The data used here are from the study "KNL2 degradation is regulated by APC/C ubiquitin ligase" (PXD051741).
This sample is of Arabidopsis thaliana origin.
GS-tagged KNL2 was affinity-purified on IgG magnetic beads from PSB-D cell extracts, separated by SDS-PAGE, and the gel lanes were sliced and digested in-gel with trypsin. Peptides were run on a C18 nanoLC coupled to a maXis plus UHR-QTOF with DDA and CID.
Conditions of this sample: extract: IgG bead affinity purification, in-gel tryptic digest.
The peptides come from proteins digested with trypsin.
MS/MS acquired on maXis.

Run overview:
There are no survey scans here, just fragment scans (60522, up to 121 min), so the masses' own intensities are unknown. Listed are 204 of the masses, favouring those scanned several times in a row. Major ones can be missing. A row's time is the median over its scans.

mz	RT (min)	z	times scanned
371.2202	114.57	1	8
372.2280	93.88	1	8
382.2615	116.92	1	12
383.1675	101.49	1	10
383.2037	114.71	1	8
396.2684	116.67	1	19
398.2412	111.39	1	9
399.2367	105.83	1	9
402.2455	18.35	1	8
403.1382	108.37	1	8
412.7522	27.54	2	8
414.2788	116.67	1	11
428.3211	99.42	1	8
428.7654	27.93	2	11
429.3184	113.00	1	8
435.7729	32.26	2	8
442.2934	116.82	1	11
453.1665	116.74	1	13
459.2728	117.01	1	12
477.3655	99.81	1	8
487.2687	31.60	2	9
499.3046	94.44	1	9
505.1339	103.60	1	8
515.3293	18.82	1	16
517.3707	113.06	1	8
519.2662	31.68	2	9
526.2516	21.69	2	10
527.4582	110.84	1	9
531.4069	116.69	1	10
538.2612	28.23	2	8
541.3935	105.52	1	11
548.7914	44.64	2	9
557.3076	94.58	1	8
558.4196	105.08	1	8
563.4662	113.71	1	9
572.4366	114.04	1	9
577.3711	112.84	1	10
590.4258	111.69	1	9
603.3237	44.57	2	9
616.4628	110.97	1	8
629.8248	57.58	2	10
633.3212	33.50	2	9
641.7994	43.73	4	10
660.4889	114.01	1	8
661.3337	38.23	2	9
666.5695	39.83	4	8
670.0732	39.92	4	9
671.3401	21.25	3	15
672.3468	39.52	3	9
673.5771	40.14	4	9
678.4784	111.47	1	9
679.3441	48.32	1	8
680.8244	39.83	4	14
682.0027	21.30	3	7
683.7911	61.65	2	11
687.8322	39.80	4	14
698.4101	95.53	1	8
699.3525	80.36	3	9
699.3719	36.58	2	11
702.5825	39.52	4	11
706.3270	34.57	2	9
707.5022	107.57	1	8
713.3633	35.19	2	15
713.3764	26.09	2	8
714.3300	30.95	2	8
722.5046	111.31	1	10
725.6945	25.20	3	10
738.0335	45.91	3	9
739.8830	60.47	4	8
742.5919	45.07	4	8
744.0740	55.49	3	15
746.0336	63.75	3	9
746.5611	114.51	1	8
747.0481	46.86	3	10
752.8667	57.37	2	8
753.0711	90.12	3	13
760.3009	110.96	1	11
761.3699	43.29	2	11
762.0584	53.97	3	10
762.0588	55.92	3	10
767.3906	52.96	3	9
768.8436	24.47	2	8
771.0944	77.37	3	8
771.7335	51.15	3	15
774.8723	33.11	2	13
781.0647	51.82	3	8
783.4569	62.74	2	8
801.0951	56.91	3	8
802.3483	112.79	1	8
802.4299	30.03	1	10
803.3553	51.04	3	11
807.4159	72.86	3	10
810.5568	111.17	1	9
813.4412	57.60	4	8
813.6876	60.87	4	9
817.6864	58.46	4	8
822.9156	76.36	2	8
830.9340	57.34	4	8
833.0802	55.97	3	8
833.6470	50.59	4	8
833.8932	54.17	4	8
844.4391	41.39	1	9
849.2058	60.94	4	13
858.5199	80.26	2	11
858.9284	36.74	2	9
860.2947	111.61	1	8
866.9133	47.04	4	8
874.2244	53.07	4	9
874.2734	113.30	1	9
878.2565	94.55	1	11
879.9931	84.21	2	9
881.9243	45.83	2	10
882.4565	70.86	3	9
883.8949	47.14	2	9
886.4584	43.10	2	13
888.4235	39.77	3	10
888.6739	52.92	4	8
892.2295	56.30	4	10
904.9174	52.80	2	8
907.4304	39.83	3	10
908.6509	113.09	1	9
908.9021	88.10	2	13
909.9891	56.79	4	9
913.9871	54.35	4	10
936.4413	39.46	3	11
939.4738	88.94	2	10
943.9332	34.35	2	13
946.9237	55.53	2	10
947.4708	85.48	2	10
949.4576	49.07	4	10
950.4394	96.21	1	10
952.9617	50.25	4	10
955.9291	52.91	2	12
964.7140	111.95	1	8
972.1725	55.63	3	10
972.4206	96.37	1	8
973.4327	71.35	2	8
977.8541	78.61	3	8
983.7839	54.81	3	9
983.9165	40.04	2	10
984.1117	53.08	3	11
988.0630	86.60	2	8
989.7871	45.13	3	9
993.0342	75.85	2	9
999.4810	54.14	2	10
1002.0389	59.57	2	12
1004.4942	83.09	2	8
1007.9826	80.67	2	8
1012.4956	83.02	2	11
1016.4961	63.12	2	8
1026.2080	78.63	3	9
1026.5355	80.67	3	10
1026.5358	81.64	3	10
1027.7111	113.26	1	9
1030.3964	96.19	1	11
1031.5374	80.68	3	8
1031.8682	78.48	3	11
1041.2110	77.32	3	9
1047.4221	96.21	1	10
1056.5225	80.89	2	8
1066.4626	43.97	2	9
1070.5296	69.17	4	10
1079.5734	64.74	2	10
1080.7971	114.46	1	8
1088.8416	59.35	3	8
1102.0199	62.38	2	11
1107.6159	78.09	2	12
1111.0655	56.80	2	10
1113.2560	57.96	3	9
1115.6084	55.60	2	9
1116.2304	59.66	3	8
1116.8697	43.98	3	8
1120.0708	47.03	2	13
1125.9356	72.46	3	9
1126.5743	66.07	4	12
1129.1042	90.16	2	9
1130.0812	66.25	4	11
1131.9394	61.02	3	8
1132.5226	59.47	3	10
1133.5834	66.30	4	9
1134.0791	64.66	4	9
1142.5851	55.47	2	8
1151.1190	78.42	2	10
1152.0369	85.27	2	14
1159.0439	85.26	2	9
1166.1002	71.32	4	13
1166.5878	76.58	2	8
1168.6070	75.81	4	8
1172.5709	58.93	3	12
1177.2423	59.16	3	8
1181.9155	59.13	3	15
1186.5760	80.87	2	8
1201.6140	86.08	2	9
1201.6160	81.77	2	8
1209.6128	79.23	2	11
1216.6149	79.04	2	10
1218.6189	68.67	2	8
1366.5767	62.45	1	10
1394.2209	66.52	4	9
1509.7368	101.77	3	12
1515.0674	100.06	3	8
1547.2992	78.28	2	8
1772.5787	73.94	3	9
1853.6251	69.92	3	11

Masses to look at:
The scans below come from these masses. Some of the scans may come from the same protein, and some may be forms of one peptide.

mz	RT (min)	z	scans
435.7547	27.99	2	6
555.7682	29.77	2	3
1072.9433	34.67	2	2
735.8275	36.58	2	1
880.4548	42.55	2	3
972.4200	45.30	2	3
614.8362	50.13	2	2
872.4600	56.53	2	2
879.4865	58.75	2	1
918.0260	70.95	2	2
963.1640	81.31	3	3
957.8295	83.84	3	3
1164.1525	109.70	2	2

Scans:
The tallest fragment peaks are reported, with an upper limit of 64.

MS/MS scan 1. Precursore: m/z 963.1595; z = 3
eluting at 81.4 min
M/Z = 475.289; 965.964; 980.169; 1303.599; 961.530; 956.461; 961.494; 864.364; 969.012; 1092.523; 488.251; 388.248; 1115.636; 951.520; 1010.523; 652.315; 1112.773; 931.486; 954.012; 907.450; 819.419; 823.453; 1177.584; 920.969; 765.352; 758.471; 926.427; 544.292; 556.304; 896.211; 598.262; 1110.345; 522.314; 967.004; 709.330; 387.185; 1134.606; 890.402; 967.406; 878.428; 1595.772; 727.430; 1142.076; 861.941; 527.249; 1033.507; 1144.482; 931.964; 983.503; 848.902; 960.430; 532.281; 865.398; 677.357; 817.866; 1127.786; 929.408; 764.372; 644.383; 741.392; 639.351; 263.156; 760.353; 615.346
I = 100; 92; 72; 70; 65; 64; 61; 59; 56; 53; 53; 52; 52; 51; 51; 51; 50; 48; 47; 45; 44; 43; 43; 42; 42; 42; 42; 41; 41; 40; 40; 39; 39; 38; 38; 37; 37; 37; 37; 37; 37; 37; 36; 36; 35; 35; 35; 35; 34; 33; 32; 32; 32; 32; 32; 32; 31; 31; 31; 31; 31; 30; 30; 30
Peptide candidates:
- IM[Oxidation]TGIWNVEENPLTSAEEVLAVSLQK 90%
Matched peaks: [(388.25, "y3"), (475.29, "y4"), (532.28, "b5"), (758.47, "y7"), (931.49, "b8"), (1115.64, "y10"), (1303.60, "b11")]

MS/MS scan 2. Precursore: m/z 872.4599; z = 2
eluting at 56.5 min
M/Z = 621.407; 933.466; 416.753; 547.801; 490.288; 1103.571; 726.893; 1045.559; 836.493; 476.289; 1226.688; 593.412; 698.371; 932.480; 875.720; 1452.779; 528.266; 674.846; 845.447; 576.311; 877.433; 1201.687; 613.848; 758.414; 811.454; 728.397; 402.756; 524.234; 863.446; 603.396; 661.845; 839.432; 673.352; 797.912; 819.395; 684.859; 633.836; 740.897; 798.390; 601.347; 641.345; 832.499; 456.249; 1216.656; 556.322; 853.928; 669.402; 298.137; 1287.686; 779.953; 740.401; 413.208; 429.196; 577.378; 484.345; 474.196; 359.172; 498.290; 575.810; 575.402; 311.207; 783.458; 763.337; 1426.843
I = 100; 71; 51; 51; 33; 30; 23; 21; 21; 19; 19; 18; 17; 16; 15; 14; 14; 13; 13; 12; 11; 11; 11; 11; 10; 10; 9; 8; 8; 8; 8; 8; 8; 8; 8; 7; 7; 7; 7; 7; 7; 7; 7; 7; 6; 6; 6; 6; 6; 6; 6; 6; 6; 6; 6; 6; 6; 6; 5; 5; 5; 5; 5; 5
Peptide candidates:
- VDLEAIGIPYPSEVNK 90%
Matched peaks: [(429.20, "internal DLEA"), (528.27, "b5"), (641.35, "b6"), (673.35, "y6"), (698.37, "b7"), (783.46, "a8"), (811.45, "b8"), (819.40, "y7-NH3"), (933.47, "y8"), (1103.57, "y10"), (1216.66, "y11"), (1287.69, "y12")]

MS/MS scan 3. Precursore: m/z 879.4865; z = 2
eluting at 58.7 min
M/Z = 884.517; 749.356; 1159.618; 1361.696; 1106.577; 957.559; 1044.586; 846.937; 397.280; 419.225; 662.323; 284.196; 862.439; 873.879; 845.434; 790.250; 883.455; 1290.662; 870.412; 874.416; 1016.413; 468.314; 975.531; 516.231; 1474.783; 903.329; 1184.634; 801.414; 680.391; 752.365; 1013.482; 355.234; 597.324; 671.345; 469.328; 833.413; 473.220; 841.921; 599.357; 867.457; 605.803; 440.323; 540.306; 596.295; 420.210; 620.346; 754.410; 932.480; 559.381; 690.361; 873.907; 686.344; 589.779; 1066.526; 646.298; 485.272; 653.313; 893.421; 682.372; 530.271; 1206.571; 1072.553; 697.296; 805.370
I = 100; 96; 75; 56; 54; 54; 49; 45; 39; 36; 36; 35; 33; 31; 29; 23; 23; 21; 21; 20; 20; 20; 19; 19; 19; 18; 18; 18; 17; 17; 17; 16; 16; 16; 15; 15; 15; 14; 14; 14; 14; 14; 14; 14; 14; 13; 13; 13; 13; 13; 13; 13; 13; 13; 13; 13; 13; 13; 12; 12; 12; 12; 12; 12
Peptide candidates:
- ALVLAMDSPTAESLVLK 90%
Matched peaks: [(284.20, "b3"), (397.28, "b4"), (440.32, "a5"), (468.31, "b5"), (559.38, "y5"), (599.36, "b6"), (801.41, "b8"), (957.56, "y9"), (1044.59, "y10"), (1159.62, "y11"), (1290.66, "y12"), (1361.70, "y13"), (1474.78, "y14")]

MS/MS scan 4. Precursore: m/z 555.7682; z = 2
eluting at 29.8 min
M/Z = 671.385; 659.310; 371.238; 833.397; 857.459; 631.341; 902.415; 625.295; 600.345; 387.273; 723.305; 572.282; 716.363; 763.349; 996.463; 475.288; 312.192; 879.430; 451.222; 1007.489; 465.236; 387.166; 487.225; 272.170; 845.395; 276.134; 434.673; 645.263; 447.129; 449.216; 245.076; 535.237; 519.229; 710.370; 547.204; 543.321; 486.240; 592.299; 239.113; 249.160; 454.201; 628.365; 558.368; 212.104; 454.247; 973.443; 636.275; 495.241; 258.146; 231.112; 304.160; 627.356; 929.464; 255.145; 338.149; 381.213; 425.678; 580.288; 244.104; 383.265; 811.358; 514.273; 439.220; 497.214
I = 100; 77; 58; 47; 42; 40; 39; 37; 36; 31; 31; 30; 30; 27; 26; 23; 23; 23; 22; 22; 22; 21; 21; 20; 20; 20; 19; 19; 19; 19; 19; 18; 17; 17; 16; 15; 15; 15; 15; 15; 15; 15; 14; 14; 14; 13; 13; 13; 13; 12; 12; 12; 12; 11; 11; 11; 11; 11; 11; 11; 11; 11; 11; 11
Peptide candidates: no confident match

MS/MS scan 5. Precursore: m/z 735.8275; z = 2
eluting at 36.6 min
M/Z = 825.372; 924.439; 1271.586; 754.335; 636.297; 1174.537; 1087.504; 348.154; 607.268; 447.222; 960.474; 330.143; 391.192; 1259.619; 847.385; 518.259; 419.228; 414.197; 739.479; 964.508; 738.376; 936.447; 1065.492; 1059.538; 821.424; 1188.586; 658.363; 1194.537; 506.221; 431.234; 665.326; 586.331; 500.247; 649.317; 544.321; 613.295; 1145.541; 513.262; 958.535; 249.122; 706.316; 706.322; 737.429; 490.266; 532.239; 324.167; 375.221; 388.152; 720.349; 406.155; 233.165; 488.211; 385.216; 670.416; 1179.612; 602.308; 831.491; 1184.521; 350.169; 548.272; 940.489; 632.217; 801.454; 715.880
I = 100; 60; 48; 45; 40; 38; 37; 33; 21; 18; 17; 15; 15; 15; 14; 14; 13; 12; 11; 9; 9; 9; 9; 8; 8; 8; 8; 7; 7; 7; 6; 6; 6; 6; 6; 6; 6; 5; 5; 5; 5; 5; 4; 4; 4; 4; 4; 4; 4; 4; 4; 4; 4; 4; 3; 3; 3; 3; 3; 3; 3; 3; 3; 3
Peptide candidates:
- EFEEDYNLAANR 90%
Matched peaks: [(249.12, "a2"), (388.15, "b3-H2O"), (406.16, "b3"), (431.23, "y4"), (544.32, "y5"), (632.22, "b5-H2O"), (658.36, "y6"), (821.42, "y7"), (936.45, "y8"), (1065.49, "y9"), (1194.54, "y10")]

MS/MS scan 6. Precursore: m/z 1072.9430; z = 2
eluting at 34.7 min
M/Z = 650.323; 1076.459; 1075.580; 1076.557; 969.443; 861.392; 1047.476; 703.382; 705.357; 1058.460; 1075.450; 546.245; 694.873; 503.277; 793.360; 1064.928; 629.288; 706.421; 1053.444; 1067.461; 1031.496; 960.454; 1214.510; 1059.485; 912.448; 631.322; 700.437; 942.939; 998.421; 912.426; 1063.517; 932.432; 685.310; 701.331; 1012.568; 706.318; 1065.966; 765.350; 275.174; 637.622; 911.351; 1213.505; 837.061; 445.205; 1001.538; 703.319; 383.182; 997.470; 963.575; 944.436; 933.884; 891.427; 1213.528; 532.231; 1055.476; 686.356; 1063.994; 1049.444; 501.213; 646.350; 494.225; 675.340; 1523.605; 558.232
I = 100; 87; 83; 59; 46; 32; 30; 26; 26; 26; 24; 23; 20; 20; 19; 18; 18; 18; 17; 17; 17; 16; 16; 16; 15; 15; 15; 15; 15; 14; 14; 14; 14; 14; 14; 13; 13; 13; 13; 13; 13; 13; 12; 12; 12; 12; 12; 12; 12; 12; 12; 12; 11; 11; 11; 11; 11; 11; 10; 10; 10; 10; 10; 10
Peptide candidates:
- SIEYEDDDM[Oxidation]AVDDQDIQK 90%
Matched peaks: [(275.17, "y2"), (503.28, "y4"), (861.39, "y7"), (960.45, "y8"), (1031.50, "y9"), (1523.61, "y13")]

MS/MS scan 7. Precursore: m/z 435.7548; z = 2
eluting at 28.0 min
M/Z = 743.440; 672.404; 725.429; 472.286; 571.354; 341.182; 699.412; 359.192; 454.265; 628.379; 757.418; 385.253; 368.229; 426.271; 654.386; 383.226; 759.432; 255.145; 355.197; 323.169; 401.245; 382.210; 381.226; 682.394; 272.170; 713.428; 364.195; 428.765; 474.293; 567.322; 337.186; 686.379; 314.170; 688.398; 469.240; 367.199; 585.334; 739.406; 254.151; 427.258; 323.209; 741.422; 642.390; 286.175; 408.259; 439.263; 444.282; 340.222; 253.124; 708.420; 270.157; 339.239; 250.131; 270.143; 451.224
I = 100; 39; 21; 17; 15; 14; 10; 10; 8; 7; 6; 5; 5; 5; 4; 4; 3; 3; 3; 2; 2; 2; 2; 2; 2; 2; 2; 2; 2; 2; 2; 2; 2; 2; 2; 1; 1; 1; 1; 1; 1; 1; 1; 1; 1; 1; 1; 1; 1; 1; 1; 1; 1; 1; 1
Peptide candidates:
- LATPAEIR 90%
Matched peaks: [(286.18, "b3"), (383.23, "b4"), (426.27, "a5"), (454.27, "b5"), (567.32, "y5-H2O"), (585.33, "y5"), (686.38, "y6"), (739.41, "y7-H2O"), (757.42, "y7")]

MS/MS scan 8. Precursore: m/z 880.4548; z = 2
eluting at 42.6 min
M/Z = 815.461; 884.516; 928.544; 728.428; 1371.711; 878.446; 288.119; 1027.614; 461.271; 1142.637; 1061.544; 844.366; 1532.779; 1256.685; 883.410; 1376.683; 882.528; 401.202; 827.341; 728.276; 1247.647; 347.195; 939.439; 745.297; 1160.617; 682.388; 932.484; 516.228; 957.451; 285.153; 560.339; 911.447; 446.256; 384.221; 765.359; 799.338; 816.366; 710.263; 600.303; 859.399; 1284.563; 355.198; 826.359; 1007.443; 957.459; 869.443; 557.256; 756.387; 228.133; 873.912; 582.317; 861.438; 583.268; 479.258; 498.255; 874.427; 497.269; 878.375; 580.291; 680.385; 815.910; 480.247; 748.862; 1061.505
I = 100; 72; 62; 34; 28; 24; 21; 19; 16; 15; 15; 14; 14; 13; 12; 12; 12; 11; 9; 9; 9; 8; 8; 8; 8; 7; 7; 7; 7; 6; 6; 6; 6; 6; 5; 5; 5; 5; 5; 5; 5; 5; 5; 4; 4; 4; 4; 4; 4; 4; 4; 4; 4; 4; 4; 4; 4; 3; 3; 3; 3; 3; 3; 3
Peptide candidates:
- NIGVESVQDTTGLVAEK 90%
Matched peaks: [(228.13, "b2"), (285.15, "b3"), (347.20, "y3"), (384.22, "b4"), (446.26, "y4"), (583.27, "b6-NH3"), (600.30, "b6"), (1061.54, "y10"), (1160.62, "y11"), (1247.65, "y12"), (1376.68, "y13"), (1532.78, "y15")]

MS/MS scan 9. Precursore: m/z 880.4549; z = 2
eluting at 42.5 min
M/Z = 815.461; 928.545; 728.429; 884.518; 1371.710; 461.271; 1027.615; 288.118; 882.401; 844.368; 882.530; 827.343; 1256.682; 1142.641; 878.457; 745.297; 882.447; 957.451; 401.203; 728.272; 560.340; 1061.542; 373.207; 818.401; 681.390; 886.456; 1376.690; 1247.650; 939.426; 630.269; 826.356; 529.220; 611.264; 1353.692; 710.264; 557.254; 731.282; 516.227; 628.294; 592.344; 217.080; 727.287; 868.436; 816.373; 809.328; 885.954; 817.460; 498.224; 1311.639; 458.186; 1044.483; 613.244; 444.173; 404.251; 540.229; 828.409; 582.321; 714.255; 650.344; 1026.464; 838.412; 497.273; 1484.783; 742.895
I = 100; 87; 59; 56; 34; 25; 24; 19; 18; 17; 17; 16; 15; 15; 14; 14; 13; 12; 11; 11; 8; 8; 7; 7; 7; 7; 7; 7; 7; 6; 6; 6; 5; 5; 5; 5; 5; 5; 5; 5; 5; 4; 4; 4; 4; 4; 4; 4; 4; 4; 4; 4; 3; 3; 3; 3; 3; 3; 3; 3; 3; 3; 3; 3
The same precursor as scan 8 and at about the same time. Recurring here: scan 8's y10, y12 and y13.
Peptide candidates:
- NIGVESVQDTTGLVAEK 90%
Matched peaks: [(1026.46, "b10-NH3"), (1061.54, "y10"), (1247.65, "y12"), (1376.69, "y13"), (1484.78, "b15")]

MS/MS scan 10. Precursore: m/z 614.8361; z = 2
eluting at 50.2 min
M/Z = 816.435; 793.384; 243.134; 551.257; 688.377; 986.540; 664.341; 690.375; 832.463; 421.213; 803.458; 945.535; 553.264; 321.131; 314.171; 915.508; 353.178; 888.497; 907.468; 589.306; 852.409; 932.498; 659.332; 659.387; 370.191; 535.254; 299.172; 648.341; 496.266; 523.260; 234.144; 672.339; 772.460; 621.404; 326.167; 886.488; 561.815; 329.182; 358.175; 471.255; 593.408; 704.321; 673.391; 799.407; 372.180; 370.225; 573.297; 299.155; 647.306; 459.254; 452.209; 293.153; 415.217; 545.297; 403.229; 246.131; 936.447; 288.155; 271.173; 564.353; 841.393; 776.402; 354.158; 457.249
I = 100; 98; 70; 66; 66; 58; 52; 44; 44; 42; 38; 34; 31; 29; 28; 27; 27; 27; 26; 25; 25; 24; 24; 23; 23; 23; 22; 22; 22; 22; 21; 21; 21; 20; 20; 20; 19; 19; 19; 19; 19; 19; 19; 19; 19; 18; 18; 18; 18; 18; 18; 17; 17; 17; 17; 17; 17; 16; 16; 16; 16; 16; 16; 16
Peptide candidates:
- LEAVQVWLDR 99%
Matched peaks: [(243.13, "b2"), (299.17, "internal AVQ"), (314.17, "b3"), (403.23, "y3"), (589.31, "y4"), (688.38, "y5"), (799.41, "y6-NH3"), (816.44, "y6"), (915.51, "y7"), (986.54, "y8")]

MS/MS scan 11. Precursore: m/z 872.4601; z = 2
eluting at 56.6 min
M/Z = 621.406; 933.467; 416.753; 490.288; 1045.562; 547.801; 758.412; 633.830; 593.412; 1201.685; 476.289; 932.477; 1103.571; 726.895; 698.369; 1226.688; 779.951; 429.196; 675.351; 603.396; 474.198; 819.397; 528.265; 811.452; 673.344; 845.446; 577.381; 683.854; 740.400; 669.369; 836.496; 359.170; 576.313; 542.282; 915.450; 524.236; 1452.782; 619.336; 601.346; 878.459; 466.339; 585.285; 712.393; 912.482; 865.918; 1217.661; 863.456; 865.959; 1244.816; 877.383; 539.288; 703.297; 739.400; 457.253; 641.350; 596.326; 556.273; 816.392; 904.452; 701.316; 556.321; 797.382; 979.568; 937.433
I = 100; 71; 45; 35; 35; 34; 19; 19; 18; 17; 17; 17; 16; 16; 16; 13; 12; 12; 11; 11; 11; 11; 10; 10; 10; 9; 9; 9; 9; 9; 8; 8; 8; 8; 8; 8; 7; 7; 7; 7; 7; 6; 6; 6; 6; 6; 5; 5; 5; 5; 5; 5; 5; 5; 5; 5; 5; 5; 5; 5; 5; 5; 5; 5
The same precursor as scan 2 and at about the same time. Shared peaks include that scan's b5, b6, b7, b8, y6, y8 and y10.
Peptide candidates:
- VDLEAIGIPYPSEVNK 90%
Matched peaks: [(528.27, "b5"), (641.35, "b6"), (673.34, "y6"), (698.37, "b7"), (811.45, "b8"), (863.46, "parent-H2O(2+)"), (915.45, "y8-H2O"), (933.47, "y8"), (1103.57, "y10")]

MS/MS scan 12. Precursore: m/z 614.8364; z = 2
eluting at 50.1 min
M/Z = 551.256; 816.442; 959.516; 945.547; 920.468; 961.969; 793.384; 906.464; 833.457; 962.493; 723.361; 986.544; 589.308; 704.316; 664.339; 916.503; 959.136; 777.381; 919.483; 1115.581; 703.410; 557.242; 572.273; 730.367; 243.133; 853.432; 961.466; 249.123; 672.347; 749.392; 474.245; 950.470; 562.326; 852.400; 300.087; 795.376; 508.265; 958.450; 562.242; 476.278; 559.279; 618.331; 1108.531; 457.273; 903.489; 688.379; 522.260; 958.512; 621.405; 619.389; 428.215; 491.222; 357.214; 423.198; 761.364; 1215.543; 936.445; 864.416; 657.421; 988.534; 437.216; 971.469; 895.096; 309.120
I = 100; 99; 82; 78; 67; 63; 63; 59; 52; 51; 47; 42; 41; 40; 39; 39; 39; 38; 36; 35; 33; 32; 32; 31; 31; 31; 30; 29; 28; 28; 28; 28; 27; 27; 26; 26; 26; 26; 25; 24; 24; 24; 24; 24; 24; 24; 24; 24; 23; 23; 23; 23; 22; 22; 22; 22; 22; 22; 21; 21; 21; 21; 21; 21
Same precursor as scan 10 and at about the same time. Recurring here: that scan's b2, y4, y5, y6 and y8.
Peptide candidates:
- LEAVQVWLDR 90%
Matched peaks: [(243.13, "b2"), (572.27, "y4-NH3"), (589.31, "y4"), (688.38, "y5"), (816.44, "y6"), (986.54, "y8"), (1115.58, "y9")]

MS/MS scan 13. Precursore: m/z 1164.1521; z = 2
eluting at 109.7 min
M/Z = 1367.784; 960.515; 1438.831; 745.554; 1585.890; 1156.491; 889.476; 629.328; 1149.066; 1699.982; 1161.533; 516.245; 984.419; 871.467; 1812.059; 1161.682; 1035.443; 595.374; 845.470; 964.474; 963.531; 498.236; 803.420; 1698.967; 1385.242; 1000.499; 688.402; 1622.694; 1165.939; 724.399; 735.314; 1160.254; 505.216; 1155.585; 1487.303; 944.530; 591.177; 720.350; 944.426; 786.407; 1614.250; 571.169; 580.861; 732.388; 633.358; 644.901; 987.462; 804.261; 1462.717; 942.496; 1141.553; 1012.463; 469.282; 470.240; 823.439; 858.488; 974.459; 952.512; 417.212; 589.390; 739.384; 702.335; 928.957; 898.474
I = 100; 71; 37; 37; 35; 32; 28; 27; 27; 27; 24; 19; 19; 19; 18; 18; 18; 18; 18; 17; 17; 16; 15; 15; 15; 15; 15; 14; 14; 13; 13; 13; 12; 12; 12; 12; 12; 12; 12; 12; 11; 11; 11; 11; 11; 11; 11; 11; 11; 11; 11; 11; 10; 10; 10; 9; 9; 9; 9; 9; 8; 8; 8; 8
Peptide candidates:
- DLTWILFAPNLVVLLIEDSR 90%
Matched peaks: [(498.24, "b4-H2O"), (516.25, "b4"), (629.33, "b5"), (724.40, "b6-H2O"), (732.39, "y6"), (845.47, "y7"), (871.47, "b7-H2O"), (889.48, "b7"), (942.50, "b8-H2O"), (944.53, "y8"), (960.52, "b8"), (1367.78, "y12"), (1438.83, "y13"), (1585.89, "y14"), (1698.97, "y15"), (1699.98, "y15 iso1"), (1812.06, "y16")]

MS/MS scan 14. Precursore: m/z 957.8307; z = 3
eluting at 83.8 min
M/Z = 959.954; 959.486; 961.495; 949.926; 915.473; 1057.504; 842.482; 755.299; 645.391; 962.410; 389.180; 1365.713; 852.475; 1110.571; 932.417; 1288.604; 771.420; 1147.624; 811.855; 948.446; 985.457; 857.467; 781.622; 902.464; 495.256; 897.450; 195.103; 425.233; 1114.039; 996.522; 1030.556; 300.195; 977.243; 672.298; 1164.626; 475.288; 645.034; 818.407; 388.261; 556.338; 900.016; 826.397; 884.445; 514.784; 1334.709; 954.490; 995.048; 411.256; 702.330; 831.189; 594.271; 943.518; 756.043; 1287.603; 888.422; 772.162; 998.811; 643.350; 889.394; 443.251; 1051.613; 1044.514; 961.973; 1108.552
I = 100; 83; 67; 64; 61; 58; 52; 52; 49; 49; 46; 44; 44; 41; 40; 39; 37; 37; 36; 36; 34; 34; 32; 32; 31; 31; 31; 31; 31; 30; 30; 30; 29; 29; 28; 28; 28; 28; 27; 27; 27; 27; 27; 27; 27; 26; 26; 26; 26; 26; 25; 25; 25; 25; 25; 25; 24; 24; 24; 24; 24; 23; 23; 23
Peptide candidates:
- IMTGIWNVEENPLTSAEEVLAVSLQK 60%
- something unlisted 40%
Matched peaks: [(475.29, "y4"), (556.34, "y5-H2O"), (645.39, "y6"), (915.47, "b8"), (1044.51, "b9"), (1287.60, "b11"), (1288.60, "b11 iso1")]

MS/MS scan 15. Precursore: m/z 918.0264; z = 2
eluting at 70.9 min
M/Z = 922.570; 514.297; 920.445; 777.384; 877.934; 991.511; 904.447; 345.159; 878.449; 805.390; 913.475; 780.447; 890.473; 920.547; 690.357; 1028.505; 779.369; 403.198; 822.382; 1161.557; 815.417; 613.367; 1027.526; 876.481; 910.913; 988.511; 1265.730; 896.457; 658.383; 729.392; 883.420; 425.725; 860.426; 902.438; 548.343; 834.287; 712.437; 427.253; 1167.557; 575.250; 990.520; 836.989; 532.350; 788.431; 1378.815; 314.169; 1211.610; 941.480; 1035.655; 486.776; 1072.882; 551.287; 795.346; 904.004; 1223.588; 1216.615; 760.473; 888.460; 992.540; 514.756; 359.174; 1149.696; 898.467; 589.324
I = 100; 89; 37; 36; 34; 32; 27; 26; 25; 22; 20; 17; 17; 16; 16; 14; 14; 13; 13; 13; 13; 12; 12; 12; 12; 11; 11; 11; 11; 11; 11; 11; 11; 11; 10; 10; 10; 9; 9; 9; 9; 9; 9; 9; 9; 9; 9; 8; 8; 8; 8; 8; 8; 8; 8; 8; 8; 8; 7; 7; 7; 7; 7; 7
Peptide candidates:
- VNMILDNLPLVVPIER 90%
Matched peaks: [(345.16, "b3"), (359.17, "internal NMI"), (514.30, "y4"), (613.37, "y5"), (712.44, "y6"), (896.46, "b8-NH3"), (913.48, "b8"), (922.57, "y8"), (1035.66, "y9"), (1149.70, "y10")]

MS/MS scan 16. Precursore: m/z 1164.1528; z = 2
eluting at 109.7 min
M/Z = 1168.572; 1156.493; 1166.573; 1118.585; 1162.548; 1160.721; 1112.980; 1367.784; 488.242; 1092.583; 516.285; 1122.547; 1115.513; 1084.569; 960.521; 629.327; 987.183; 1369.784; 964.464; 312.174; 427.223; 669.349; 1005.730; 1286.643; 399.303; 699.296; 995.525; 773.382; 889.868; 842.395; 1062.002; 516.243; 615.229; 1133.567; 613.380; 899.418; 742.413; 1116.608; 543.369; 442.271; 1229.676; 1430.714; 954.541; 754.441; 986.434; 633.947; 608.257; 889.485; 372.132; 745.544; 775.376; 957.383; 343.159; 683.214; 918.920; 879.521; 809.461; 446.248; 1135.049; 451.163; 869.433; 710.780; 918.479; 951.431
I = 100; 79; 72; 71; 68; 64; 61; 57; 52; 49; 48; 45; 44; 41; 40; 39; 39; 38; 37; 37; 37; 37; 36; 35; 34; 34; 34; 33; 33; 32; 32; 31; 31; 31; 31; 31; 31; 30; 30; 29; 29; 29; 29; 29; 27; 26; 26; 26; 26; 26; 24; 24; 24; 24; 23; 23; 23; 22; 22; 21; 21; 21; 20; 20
The same precursor as scan 13 and at about the same time. Recurring here: that scan's b4, b5, b7, b8 and y12.
Peptide candidates:
- DLTWILFAPNLVVLLIEDSR 90%
Matched peaks: [(516.24, "b4"), (629.33, "b5"), (742.41, "b6"), (889.49, "b7"), (960.52, "b8"), (1367.78, "y12")]

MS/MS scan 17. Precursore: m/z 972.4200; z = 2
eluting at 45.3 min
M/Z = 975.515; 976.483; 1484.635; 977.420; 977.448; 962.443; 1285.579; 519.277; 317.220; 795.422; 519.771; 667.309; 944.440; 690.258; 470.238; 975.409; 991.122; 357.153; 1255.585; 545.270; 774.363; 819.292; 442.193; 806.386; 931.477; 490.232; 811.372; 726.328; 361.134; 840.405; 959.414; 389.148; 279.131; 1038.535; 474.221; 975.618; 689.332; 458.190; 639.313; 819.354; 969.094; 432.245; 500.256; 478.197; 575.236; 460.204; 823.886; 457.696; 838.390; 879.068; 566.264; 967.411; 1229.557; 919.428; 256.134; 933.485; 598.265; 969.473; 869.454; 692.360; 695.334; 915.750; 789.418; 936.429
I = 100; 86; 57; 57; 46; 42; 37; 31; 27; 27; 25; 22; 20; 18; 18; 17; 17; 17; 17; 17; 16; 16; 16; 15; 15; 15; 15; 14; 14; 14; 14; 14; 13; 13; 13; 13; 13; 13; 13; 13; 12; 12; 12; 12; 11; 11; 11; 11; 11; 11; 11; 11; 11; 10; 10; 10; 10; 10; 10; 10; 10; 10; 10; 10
Peptide candidates:
- SGESVDDESENYLSDLGK 99%
Matched peaks: [(317.22, "y3"), (361.13, "b4"), (432.25, "y4"), (442.19, "b5-H2O"), (460.20, "b5"), (519.28, "y5"), (575.24, "b6"), (690.26, "b7"), (795.42, "y7"), (819.29, "b8"), (1484.64, "y13")]

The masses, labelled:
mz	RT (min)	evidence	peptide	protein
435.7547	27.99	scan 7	LATPAEIR	hypothetical protein (A0A178VFF0)
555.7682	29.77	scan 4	unknown	-
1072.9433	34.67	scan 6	SIEYEDDDM[Oxidation]AVDDQDIQK	LARP1A
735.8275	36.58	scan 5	EFEEDYNLAANR	KIN13A
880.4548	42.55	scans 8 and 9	NIGVESVQDTTGLVAEK	hypothetical protein (A0A178VFF0)
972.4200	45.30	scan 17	SGESVDDESENYLSDLGK	PMI1
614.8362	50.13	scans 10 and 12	LEAVQVWLDR	UNI (or a close relative)
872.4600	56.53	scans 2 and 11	VDLEAIGIPYPSEVNK	UNI (or a close relative)
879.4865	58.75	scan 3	ALVLAMDSPTAESLVLK	MRF1
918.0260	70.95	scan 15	VNMILDNLPLVVPIER	TMN9 (or a close relative)
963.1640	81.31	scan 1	IM[Oxidation]TGIWNVEENPLTSAEEVLAVSLQK	PMI1
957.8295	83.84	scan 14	IMTGIWNVEENPLTSAEEVLAVSLQK (uncertain)	PMI1, if the peptide is right
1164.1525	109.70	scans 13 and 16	DLTWILFAPNLVVLLIEDSR	UNI

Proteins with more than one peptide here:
- Scans 1 and 17: 2 peptides of Protein PLASTID MOVEMENT IMPAIRED 1 (PMI1, Q9C8E6). These scans cover residues 504-521 and 651-676 of its 843 residues. Scan 14 may belong here too.
- Scans 2, 10, 11, 12, 13 and 16: 3 peptides of Disease resistance protein UNI (UNI, Q940K0). These scans cover residues 66-75, 267-282 and 751-770 of its 889 residues. 2 of the peptides could also come from a close relative.
- Scans 7, 8 and 9: 2 peptides of hypothetical protein (AXX17_At3g55220, A0A178VFF0). These scans cover residues 127-134 and 479-495 of its 648 residues.